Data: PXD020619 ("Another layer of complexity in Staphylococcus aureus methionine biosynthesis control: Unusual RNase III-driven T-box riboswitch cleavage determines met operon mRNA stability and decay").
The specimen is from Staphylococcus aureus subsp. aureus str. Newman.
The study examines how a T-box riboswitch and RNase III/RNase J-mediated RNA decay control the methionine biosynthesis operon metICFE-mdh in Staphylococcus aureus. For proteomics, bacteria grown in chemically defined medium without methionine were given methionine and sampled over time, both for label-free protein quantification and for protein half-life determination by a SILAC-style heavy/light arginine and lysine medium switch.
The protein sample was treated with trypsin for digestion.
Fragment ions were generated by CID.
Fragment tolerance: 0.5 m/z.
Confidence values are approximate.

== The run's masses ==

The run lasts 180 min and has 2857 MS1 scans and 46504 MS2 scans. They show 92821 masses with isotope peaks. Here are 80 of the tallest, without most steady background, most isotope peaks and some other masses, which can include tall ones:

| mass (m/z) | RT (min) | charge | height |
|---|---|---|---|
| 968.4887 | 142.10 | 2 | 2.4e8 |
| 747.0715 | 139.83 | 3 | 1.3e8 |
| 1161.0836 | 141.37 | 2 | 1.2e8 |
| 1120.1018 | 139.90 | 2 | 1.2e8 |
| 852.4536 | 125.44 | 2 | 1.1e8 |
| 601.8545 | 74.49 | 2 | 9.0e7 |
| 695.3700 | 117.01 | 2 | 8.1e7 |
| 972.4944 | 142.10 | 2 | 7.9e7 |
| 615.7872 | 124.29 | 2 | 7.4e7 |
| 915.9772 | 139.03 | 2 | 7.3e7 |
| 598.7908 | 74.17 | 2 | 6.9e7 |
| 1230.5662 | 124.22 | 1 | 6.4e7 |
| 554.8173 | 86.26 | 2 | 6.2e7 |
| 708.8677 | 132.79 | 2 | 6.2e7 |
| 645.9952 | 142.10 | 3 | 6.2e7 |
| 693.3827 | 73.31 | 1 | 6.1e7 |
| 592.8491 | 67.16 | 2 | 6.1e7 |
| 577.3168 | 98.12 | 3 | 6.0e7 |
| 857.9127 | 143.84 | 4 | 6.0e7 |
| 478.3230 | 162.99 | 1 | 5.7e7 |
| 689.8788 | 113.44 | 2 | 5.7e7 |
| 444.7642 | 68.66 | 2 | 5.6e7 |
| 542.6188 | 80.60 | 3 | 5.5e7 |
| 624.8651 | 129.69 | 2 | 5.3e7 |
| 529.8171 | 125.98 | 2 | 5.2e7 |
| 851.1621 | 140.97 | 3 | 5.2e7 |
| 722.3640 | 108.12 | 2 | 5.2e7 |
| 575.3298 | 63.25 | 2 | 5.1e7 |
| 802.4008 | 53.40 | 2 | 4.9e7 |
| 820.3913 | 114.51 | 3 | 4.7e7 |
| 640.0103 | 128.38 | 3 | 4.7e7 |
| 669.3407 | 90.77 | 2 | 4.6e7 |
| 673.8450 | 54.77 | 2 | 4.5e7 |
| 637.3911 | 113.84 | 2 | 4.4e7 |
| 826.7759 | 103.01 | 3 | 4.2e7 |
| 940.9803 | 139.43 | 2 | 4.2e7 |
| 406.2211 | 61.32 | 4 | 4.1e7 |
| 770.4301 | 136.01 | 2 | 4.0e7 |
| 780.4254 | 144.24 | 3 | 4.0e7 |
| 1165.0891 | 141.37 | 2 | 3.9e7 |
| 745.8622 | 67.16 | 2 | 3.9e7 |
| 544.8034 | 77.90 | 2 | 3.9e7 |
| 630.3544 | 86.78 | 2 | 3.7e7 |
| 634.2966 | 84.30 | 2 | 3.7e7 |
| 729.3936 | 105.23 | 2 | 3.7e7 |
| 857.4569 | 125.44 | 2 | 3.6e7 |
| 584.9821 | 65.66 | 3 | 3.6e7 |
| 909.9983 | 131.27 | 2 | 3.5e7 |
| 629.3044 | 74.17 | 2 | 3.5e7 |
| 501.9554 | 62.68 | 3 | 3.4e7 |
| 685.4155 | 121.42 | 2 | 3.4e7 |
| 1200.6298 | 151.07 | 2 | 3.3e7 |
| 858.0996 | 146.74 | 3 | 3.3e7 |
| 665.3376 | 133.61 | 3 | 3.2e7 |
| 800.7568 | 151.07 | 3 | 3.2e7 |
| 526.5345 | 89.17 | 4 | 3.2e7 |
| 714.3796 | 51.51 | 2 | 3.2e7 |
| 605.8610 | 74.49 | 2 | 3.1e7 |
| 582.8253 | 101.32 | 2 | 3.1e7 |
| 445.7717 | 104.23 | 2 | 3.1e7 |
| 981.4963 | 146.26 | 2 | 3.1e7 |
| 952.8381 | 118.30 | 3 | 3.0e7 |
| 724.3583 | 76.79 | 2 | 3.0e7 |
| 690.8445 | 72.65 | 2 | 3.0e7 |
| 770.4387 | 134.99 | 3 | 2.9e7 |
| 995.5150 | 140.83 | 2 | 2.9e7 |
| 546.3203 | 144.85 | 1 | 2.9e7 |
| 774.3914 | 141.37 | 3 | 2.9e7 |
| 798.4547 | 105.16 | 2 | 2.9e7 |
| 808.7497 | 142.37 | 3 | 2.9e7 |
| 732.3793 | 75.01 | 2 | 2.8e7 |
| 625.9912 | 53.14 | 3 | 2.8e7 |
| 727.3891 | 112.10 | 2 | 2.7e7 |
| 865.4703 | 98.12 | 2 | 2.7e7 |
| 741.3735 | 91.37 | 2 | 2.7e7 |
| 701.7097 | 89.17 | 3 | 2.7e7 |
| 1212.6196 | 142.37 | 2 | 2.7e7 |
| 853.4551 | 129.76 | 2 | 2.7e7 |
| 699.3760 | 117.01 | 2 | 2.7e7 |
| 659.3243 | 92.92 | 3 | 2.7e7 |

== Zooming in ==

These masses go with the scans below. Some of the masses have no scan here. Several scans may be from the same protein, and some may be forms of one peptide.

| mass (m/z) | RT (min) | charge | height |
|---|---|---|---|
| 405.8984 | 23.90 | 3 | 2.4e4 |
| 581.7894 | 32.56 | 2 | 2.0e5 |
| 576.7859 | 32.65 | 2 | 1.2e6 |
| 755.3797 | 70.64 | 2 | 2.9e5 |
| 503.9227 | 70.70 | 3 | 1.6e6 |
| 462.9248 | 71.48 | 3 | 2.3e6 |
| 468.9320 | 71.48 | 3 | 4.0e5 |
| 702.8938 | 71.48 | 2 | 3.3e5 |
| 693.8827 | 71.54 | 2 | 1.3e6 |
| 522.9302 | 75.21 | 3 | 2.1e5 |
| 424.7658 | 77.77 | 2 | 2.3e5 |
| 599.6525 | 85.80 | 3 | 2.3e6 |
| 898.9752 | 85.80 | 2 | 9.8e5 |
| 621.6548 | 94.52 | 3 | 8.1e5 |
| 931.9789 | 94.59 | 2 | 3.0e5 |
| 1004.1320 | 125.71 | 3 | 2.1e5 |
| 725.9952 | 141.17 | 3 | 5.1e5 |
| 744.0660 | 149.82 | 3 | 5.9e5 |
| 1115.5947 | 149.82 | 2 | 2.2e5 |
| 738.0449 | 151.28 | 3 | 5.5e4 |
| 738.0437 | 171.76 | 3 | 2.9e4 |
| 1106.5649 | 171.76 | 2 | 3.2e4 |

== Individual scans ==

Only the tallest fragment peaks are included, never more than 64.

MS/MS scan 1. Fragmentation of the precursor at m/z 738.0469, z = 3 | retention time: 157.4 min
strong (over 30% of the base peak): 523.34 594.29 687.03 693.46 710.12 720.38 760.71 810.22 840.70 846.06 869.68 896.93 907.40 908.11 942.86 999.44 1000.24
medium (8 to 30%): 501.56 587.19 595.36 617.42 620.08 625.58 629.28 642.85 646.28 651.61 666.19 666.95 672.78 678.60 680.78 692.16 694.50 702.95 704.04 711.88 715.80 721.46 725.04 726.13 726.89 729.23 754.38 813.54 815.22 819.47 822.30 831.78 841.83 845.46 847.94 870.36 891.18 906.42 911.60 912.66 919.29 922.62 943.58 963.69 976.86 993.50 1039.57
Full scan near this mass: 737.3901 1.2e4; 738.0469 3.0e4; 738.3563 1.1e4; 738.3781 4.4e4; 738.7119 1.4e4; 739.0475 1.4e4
Peaks accounted for:
523.34 → y4
594.29 → y5
595.36 → y5 iso1
646.28 → b6
651.61 → b12^2
687.03 → b13^2
693.46 → y6
760.71 → b14^2
810.22 → b15^2
840.70 → y7
841.83 → y7 iso1
845.46 → b16^2
911.60 → y8
919.29 → b17^2
976.86 → y18^2
1039.57 → y9
Suggested sequence: FLASLNLDNNAQAFVAFSNR (probable, 90%)
Protein: Putative dipeptidase SAV1751 (SAV1751, Q7A2R1)

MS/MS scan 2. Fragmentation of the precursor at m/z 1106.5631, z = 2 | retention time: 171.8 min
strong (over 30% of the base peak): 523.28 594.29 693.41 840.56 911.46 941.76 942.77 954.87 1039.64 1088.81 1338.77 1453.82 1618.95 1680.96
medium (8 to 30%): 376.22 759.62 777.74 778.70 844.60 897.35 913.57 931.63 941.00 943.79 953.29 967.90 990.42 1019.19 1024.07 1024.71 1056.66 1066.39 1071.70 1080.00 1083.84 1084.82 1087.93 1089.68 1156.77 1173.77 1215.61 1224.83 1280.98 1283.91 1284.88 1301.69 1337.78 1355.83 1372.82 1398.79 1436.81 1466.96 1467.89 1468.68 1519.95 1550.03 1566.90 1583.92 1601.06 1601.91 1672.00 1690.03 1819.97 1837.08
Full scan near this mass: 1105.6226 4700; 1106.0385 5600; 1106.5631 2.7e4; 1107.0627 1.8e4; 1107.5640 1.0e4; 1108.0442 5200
The same neutral mass as scan 1, in a different charge state, but 14 min later. The peaks in common include scan 1's y4, y5, y6, y7, y8 and y9.
Peaks accounted for:
376.22 → y3
523.28 → y4
594.29 → y5
693.41 → y6
759.62 → b7
840.56 → y7
911.46 → y8
941.00 → y17^2
1039.64 → y9
1156.77 → b11-17
1173.77 → b11
1224.83 → y11
1301.69 → b12
1338.77 → y12
1355.83 → b13-17
1372.82 → b13
1436.81 → y13-17
1453.82 → y13
1519.95 → b14
1566.90 → y14
1601.91 → b15-17
1618.95 → b15
1672.00 → b16-18
1680.96 → y15
1690.03 → b16
1819.97 → b17-17
1837.08 → b17
Suggested sequence: FLASLNLDNNAQAFVAFSNR (confident, 99%)
Protein: Putative dipeptidase SAV1751 (SAV1751, Q7A2R1)

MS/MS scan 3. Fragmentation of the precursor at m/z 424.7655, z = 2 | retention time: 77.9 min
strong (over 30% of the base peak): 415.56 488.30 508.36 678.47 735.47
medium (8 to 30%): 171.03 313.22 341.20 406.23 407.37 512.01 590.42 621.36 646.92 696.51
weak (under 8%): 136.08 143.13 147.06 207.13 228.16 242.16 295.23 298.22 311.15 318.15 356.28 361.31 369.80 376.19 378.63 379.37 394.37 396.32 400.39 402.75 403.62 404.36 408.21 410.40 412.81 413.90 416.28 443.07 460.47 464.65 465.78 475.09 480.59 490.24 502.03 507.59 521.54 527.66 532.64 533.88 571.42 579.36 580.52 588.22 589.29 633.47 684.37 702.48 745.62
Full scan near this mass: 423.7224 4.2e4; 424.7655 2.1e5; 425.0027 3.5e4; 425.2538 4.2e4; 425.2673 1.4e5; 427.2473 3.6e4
Peaks accounted for:
143.13 → a2
147.06 → y1
171.03 → b2
228.16 → b3
313.22 → a4
341.20 → b4
361.31 → y3
415.56 → prec-18^2
488.30 → b5
508.36 → y4
571.42 → b6-18
589.29 → b6
621.36 → y5
678.47 → y6
684.37 → b7-18
702.48 → b7
735.47 → y7
Suggested sequence: LGGIFTIK (confident, 99%)
Protein: Uncharacterized protein (NWMN_2558, A0A0H3KFD5)

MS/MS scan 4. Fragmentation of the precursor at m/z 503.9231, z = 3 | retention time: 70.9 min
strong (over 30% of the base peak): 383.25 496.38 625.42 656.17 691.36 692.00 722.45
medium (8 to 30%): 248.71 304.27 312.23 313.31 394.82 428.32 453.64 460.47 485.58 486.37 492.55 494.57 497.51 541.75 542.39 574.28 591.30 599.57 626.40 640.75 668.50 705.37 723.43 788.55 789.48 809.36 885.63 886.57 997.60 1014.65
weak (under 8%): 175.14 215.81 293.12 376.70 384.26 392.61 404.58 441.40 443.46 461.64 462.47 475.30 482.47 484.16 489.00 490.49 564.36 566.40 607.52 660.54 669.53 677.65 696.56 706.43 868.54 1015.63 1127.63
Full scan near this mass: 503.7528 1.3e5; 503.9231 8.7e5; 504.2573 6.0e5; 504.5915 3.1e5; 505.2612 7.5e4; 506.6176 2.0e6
Peaks accounted for:
175.14 → y1
248.71 → y4^2
312.23 → y2
383.25 → y3
384.26 → y3 iso1
394.82 → y6^2
428.32 → b4
443.46 → b7^2
460.47 → y7^2
496.38 → y4
497.51 → y4 iso1
541.75 → y8^2
564.36 → b9^2
574.28 → b5-17
591.30 → b5
599.57 → y9^2
625.42 → y5
626.40 → y5 iso1
656.17 → y10^2
668.50 → b11^2
691.36 → y11^2
705.37 → b6-17
706.43 → b6-17 iso1
722.45 → b6
723.43 → b6 iso1
788.55 → y6
789.48 → y6 iso1
868.54 → b7-17
885.63 → b7
1014.65 → b8
1015.63 → b8 iso1
1127.63 → b9
Suggested sequence: KALDYMYEIAHR (confident, 99%)
Protein: Putative dipeptidase SAV1751 (SAV1751, Q7A2R1)

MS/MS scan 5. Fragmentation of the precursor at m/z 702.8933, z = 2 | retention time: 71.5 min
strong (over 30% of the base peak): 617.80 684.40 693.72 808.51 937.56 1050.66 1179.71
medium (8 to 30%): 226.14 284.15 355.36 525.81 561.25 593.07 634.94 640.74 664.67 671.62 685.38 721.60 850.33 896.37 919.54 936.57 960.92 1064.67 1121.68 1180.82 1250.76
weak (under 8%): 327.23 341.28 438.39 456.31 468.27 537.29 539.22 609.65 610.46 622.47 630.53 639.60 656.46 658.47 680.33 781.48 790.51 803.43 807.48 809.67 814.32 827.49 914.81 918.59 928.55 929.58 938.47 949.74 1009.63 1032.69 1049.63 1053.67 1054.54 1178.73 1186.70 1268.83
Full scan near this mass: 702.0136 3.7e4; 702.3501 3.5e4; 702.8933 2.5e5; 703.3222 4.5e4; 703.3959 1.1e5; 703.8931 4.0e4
Peaks accounted for:
226.14 → y2
284.15 → b3
327.23 → a4
341.28 → y3
355.36 → b4
456.31 → y4
468.27 → b5
525.81 → y9^2
561.25 → y10^2
617.80 → y11^2
622.47 → y5
656.46 → a7
684.40 → b7
685.38 → b7 iso1
693.72 → prec-18^2
721.60 → y6
790.51 → y7-18
808.51 → y7
809.67 → y7 iso1
919.54 → y8-18
937.56 → y8
938.47 → y8 iso1
949.74 → b9
1032.69 → y9-18
1050.66 → y9
1064.67 → b10
1121.68 → y10
1179.71 → b11
1180.82 → b11 iso1
1250.76 → b12
Suggested sequence: GLLAIESVR(+10.01)DDAK(+8.01) (confident, 99%)
Protein: Putative dipeptidase SAV1751 (SAV1751, Q7A2R1)

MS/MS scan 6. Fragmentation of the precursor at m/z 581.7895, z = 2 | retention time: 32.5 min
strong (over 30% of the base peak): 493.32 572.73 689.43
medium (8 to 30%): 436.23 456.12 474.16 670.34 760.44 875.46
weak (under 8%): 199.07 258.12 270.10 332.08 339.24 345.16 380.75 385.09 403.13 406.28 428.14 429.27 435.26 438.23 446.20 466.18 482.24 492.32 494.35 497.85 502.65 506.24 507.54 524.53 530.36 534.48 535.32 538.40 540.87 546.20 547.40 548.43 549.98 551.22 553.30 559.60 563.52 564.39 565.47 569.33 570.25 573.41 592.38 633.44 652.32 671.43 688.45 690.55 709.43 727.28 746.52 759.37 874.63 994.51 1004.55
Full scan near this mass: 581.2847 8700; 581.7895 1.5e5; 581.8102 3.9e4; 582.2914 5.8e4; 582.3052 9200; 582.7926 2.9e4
Peaks accounted for:
270.10 → b3-18
345.16 → y7^2
385.09 → b4-18
403.13 → b4
436.23 → y4
438.23 → y9^2
446.20 → a5
456.12 → b5-18
474.16 → b5
493.32 → y5
494.35 → y5 iso1
546.20 → y11^2
572.73 → prec-18^2
592.38 → y6
652.32 → b7-18
670.34 → b7
689.43 → y7
690.55 → y7 iso1
709.43 → b8-18
727.28 → b8
760.44 → y8
875.46 → y9
1004.55 → y10
Suggested sequence: ASEDAPVGPGPR(+10.01) (confident, 99%)
Protein: Putative dipeptidase SAV1751 (SAV1751, Q7A2R1)

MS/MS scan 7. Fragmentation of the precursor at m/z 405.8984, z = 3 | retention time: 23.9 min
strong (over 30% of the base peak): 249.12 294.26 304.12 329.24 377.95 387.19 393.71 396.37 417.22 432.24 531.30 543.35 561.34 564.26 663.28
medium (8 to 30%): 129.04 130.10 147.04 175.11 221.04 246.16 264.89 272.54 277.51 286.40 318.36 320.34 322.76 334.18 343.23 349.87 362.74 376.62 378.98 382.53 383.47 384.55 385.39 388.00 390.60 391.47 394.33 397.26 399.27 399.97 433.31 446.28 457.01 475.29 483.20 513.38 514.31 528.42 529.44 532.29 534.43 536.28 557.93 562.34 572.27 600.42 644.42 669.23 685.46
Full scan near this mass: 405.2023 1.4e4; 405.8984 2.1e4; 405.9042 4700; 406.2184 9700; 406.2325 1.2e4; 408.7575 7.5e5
Peaks accounted for:
129.04 → a1
175.11 → y1
304.12 → y2
322.76 → y5^2
343.23 → b6^2
417.22 → y3
483.20 → b4-18
531.30 → y4
532.29 → y4 iso1
572.27 → b5
644.42 → y5
685.46 → b6
Suggested sequence: RKDTALNIER (confident, 99%)
Protein: Uncharacterized protein (NWMN_2558, A0A0H3KFD5)

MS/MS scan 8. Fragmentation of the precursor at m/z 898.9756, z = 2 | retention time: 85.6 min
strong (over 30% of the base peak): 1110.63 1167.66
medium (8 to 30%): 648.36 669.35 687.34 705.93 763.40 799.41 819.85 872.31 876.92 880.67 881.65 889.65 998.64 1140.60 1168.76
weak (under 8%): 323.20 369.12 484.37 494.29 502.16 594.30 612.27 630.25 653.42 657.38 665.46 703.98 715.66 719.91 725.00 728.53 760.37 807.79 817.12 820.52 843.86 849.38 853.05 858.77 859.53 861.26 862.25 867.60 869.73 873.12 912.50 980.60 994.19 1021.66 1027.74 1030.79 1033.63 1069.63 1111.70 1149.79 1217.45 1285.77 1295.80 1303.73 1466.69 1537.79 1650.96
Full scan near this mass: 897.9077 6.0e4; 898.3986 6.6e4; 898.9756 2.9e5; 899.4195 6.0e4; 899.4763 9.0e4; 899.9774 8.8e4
Peaks accounted for:
369.12 → b4-18
484.37 → b5-18
494.29 → y4
502.16 → b5
612.27 → b6-18
630.25 → b6
648.36 → y12^2
657.38 → y5
669.35 → b7-18
687.34 → b7
705.93 → y13^2
728.53 → y6
763.40 → y14^2
799.41 → y7
819.85 → y15^2
889.65 → prec-18^2
912.50 → y8
980.60 → b10-18
998.64 → b10
1069.63 → b11
1110.63 → y10
1111.70 → y10 iso1
1140.60 → b12
1149.79 → y11-18
1167.66 → y11
1168.76 → y11 iso1
1285.77 → b13-18
1295.80 → y12
1303.73 → b13
1466.69 → b14
1537.79 → b15
1650.96 → b16
Suggested sequence: GTLDDKGPTIAAYYAIK (confident, 99%)
Protein: Putative dipeptidase SAV1751 (SAV1751, Q7A2R1)

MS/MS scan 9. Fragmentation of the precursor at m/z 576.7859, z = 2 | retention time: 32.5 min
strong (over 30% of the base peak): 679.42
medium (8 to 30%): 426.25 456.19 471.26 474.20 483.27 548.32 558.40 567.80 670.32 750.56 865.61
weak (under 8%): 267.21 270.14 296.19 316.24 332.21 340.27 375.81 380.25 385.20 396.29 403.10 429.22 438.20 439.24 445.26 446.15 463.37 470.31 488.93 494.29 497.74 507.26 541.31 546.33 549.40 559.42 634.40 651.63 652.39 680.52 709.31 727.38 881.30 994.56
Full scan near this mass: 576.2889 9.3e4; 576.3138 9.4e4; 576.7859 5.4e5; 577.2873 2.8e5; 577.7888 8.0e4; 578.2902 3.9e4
Against scan 6, the neutral mass is about 10.01 Da lighter. The peaks in common include that scan's b4, b5, b7 and b8. Shifted by that mass, divided by the ion's charge: scan 6's y4 to 426.25, y5 to 483.27, y7 to 679.42, y7^2 to 340.27, y8 to 750.56.
Peaks accounted for:
270.14 → b3-18
340.27 → y7^2
385.20 → b4-18
403.10 → b4
426.25 → y4
446.15 → a5
456.19 → b5-18
474.20 → b5
483.27 → y5
488.93 → y10-18^2
497.74 → y10^2
541.31 → y11^2
567.80 → prec-18^2
652.39 → b7-18
670.32 → b7
679.42 → y7
680.52 → y7 iso1
727.38 → b8
750.56 → y8
865.61 → y9
994.56 → y10
Suggested sequence: ASEDAPVGPGPR (confident, 99%)
Protein: Putative dipeptidase SAV1751 (SAV1751, Q7A2R1)

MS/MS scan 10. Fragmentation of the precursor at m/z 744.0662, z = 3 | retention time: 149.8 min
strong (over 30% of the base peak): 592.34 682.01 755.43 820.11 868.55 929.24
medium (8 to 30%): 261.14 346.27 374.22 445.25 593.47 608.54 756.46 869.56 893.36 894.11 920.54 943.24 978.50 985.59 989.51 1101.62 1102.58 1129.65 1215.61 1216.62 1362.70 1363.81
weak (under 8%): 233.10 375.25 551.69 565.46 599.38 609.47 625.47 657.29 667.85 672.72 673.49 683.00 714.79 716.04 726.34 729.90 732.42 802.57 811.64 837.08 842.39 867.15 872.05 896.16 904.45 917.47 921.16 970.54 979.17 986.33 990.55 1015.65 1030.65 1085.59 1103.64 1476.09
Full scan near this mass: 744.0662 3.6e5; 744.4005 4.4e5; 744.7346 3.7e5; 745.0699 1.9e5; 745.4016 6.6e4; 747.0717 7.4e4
Peaks accounted for:
233.10 → a2
261.14 → b2
346.27 → y3 or a3
374.22 → b3
375.25 → b3 iso1
445.25 → y4
565.46 → y9^2
592.34 → y5
593.47 → y5 iso1
599.38 → b11-18^2
608.54 → b11^2
657.29 → y11^2
682.01 → b12^2
714.79 → y12^2
755.43 → y6
756.46 → y6 iso1
802.57 → b7
820.11 → b14^2
868.55 → y7
869.56 → y7 iso1
893.36 → b15^2
917.47 → b8
929.24 → y16^2
943.24 → b16^2
978.50 → b17^2
985.59 → y17^2
1015.65 → y8
1030.65 → b9
1101.62 → b10
1102.58 → b10 iso1
1129.65 → y9
1215.61 → b11
1216.62 → b11 iso1
1362.70 → b12
1363.81 → b12 iso1
Suggested sequence: FLLPTTEDLANFLYFVAQK (confident, 99%)
Protein: Bleomycin resistance protein (NWMN_2420, A0A0H3KF41)

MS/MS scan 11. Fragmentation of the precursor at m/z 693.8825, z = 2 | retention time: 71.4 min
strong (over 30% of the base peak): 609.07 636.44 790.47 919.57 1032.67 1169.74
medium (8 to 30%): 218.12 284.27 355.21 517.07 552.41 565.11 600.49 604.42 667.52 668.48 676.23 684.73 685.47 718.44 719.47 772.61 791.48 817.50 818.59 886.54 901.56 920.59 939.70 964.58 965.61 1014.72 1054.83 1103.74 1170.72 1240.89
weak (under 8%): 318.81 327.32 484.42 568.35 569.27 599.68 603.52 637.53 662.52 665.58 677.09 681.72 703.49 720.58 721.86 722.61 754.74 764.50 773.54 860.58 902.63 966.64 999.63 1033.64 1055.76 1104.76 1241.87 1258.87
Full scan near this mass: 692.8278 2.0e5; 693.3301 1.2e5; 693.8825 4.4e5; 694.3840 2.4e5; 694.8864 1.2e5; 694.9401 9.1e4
Against scan 5, this peptide measures about 18.02 Da lighter. Shared peaks include scan 5's b3 and b4. Shifted by that mass: scan 5's y5 to 604.42, y6 to 703.49, y7 to 790.47, y8 to 919.57, y9 to 1032.67.
Peaks accounted for:
218.12 → y2
284.27 → b3
327.32 → a4
355.21 → b4
517.07 → y9^2
552.41 → y10^2
604.42 → y5
609.07 → y11^2
665.58 → y12^2
703.49 → y6
790.47 → y7
791.48 → y7 iso1
901.56 → y8-18
919.57 → y8
920.59 → y8 iso1
939.70 → b9
1014.72 → y9-18
1032.67 → y9
1033.64 → y9 iso1
1054.83 → b10
1055.76 → b10 iso1
1103.74 → y10
1104.76 → y10 iso1
1169.74 → b11
1170.72 → b11 iso1
1240.89 → b12
1241.87 → b12 iso1
Suggested sequence: GLLAIESVRDDAK (confident, 99%)
Protein: Putative dipeptidase SAV1751 (SAV1751, Q7A2R1)

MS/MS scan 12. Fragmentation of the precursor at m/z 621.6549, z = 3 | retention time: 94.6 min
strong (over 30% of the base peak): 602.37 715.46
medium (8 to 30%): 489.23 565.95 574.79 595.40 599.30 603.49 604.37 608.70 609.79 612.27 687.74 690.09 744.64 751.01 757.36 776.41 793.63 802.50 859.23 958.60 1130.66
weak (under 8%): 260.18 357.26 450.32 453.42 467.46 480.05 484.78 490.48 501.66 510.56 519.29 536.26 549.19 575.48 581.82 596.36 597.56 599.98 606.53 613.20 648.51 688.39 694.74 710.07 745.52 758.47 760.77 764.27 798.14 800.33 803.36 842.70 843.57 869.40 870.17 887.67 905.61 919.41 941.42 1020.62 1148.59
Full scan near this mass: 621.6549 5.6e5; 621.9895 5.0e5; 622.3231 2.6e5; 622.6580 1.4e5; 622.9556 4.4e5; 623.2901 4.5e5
Peaks accounted for:
260.18 → y2
453.42 → b7^2
489.23 → y4
565.95 → b9-18^2
574.79 → b9^2
595.40 → b5-18
602.37 → y5
603.49 → y5 iso1
687.74 → b11^2
690.09 → y11^2
715.46 → y6
776.41 → b6
793.63 → b13-18^2
802.50 → b13^2
843.57 → y7
859.23 → b14^2
958.60 → y8
1020.62 → b8
1148.59 → b9
Suggested sequence: EKVQQYEDQIINDLK (confident, 99%)
Protein: Putative dipeptidase SAV1751 (SAV1751, Q7A2R1)

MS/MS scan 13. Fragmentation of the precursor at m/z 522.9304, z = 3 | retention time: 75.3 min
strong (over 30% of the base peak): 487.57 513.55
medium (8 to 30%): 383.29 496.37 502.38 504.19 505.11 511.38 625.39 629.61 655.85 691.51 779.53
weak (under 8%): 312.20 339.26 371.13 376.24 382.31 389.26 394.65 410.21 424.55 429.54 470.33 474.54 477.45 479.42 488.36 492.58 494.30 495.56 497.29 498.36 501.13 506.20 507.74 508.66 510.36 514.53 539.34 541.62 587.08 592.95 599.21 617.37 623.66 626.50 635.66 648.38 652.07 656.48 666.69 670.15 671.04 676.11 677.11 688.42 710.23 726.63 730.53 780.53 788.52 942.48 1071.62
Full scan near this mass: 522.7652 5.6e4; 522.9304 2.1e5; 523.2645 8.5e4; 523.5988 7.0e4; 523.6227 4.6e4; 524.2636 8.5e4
Relative to scan 4, this peptide measures about 57.02 Da heavier. Recurring here: that scan's y2, y3, y4, y5, y6, y10^2 and y11^2. Shifted by that mass, divided by the ion's charge: scan 4's b5 to 648.38, b6 to 779.53, b7 to 942.48, b8 to 1071.62, b9^2 to 592.95.
Peaks accounted for:
312.20 → y2
383.29 → y3
496.37 → y4
497.29 → y4 iso1
592.95 → b9^2
625.39 → y5
626.50 → y5 iso1
648.38 → b5
655.85 → y10^2
691.51 → y11^2
779.53 → b6
780.53 → b6 iso1
788.52 → y6
942.48 → b7
1071.62 → b8
Suggested sequence: (+57.02)-KALDYMYEIAHR (likely, 75%) / K(+57.02)ALDYMYEIAHR (unlikely, 15%)
Protein: Putative dipeptidase SAV1751 (SAV1751, Q7A2R1)

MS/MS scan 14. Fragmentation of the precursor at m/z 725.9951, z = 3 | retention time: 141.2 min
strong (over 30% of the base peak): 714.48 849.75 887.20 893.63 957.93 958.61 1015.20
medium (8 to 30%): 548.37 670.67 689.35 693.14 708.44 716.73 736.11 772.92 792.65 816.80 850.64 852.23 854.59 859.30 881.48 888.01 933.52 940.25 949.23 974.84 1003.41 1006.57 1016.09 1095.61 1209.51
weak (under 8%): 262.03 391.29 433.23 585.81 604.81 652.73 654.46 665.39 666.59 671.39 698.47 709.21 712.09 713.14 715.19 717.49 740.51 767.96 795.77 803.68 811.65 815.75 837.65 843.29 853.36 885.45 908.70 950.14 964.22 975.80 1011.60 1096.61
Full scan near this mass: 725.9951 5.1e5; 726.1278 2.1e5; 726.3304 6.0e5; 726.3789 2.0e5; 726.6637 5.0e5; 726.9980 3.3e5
Peaks accounted for:
262.03 → b2
391.29 → b3
548.37 → y9^2
604.81 → y10^2
670.67 → y11^2
689.35 → b6-17
736.11 → y12^2
792.65 → y13^2
849.75 → y14^2
893.63 → y15^2
957.93 → y16^2
1015.20 → y17^2
1095.61 → y9
1096.61 → y9 iso1
Suggested sequence: FNESDLMMIGEDFSHYLK (confident, 99%)
Protein: Peptidase M20 dimerisation domain-containing protein (NWMN_0511, A0A0H3K762)

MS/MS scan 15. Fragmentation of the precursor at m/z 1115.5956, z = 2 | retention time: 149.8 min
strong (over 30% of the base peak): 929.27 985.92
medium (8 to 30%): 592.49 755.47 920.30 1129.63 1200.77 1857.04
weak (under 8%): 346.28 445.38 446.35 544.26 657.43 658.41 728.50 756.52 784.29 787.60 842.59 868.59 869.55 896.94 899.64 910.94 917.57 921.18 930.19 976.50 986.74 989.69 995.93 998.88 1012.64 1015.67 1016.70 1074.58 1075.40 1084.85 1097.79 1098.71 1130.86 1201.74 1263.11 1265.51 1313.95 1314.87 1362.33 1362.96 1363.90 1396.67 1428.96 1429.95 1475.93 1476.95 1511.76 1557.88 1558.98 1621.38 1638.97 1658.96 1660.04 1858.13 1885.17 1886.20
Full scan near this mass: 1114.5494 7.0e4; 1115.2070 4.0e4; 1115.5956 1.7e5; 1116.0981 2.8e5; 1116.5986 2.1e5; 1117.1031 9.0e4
Same neutral mass as scan 10, at another charge and at about the same time. The peaks in common include that scan's y5, y6, y7, y8, y9, y11^2, y16^2 and y17^2.
Peaks accounted for:
346.28 → y3
445.38 → y4
592.49 → y5
657.43 → y11^2
755.47 → y6
756.52 → y6 iso1
868.59 → y7
869.55 → y7 iso1
899.64 → b8-18
917.57 → b8
920.30 → y16-18^2
929.27 → y16^2
985.92 → y17^2
1012.64 → b9-18
1015.67 → y8
1016.70 → y8 iso1
1129.63 → y9
1200.77 → y10
1201.74 → y10 iso1
1313.95 → y11
1314.87 → y11 iso1
1362.96 → b12
1363.90 → b12 iso1
1428.96 → y12
1429.95 → y12 iso1
1475.93 → b13
1476.95 → b13 iso1
1557.88 → y13
1558.98 → y13 iso1
1638.97 → b14
1658.96 → y14
1660.04 → y14 iso1
1857.04 → y16
1858.13 → y16 iso1
1885.17 → b16
1886.20 → b16 iso1
Suggested sequence: FLLPTTEDLANFLYFVAQK (confident, 99%)
Protein: Bleomycin resistance protein (NWMN_2420, A0A0H3KF41)

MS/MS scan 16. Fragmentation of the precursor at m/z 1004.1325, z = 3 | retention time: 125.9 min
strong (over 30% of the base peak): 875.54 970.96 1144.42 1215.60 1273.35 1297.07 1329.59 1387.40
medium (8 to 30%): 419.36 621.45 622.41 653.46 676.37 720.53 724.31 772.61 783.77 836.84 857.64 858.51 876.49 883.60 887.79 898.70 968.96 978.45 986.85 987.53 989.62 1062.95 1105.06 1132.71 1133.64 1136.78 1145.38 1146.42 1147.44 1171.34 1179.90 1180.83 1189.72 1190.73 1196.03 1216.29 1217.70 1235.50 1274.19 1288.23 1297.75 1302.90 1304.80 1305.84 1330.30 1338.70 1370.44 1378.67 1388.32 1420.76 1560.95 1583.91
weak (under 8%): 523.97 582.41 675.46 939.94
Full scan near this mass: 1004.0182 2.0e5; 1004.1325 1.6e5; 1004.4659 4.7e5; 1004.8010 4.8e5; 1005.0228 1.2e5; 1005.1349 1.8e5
Peaks accounted for:
419.36 → y3
582.41 → b5
621.45 → y5
653.46 → b6
720.53 → y6
724.31 → b7
836.84 → y14^2
857.64 → y7
939.94 → b16^2
1062.95 → y17^2
1132.71 → y9
1144.42 → y18^2
1179.90 → y19^2
1189.72 → y10
1190.73 → y10 iso1
1196.03 → b20^2
1297.07 → b22^2
1302.90 → y11
1329.59 → y22^2
1338.70 → b11
1370.44 → b23^2
Suggested sequence: THDLDAAYQC(+57.02)YIEQLGFQHVSDFPR (confident, 99%)
Protein: Bleomycin resistance protein (NWMN_2420, A0A0H3KF41)

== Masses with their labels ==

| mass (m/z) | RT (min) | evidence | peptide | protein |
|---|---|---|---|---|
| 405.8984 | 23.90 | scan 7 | RKDTALNIER | Uncharacterized protein (A0A0H3KFD5) |
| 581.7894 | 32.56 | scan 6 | ASEDAPVGPGPR(+10.01) | SAV1751 |
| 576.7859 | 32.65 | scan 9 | ASEDAPVGPGPR | SAV1751 |
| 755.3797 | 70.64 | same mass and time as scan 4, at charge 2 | KALDYMYEIAHR | SAV1751 |
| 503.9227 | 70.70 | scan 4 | KALDYMYEIAHR | SAV1751 |
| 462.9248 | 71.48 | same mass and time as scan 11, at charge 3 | GLLAIESVRDDAK | SAV1751 |
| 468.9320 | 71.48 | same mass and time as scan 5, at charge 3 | GLLAIESVR(+10.01)DDAK(+8.01) | SAV1751 |
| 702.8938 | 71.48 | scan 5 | GLLAIESVR(+10.01)DDAK(+8.01) | SAV1751 |
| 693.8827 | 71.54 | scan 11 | GLLAIESVRDDAK | SAV1751 |
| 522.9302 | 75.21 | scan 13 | (+57.02)-KALDYMYEIAHR (site uncertain) | SAV1751 |
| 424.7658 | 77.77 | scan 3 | LGGIFTIK | Uncharacterized protein (A0A0H3KFD5) |
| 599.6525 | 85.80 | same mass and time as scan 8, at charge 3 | GTLDDKGPTIAAYYAIK | SAV1751 |
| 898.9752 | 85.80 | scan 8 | GTLDDKGPTIAAYYAIK | SAV1751 |
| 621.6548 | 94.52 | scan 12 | EKVQQYEDQIINDLK | SAV1751 |
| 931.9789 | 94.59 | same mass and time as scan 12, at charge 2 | EKVQQYEDQIINDLK | SAV1751 |
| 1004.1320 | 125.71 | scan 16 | THDLDAAYQC(+57.02)YIEQLGFQHVSDFPR | Bleomycin resistance protein (A0A0H3KF41) |
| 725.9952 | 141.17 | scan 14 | FNESDLMMIGEDFSHYLK | Peptidase M20 dimerisation domain-containing protein (A0A0H3K762) |
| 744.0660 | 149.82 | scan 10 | FLLPTTEDLANFLYFVAQK | Bleomycin resistance protein (A0A0H3KF41) |
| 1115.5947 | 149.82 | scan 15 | FLLPTTEDLANFLYFVAQK | Bleomycin resistance protein (A0A0H3KF41) |
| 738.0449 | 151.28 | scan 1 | FLASLNLDNNAQAFVAFSNR | SAV1751 |
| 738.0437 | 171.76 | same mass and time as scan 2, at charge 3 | FLASLNLDNNAQAFVAFSNR | SAV1751 |
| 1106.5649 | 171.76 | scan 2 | FLASLNLDNNAQAFVAFSNR | SAV1751 |

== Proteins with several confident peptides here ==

- Scans 1, 2, 4, 5, 6, 8, 9, 11, 12 and 13: 6 peptides of Putative dipeptidase SAV1751 (SAV1751, Q7A2R1). These scans cover residues 4-55, 112-128 and 286-305 of its 469 residues.
- Scans 3 and 7: 2 peptides of Uncharacterized protein (NWMN_2558, A0A0H3KFD5). These scans cover residues 68-77 and 192-199 of its 203 residues.
- Scans 10, 15 and 16: 2 peptides of Bleomycin resistance protein (NWMN_2420, A0A0H3KF41). These scans cover residues 78-96 and 176-200 of its 268 residues.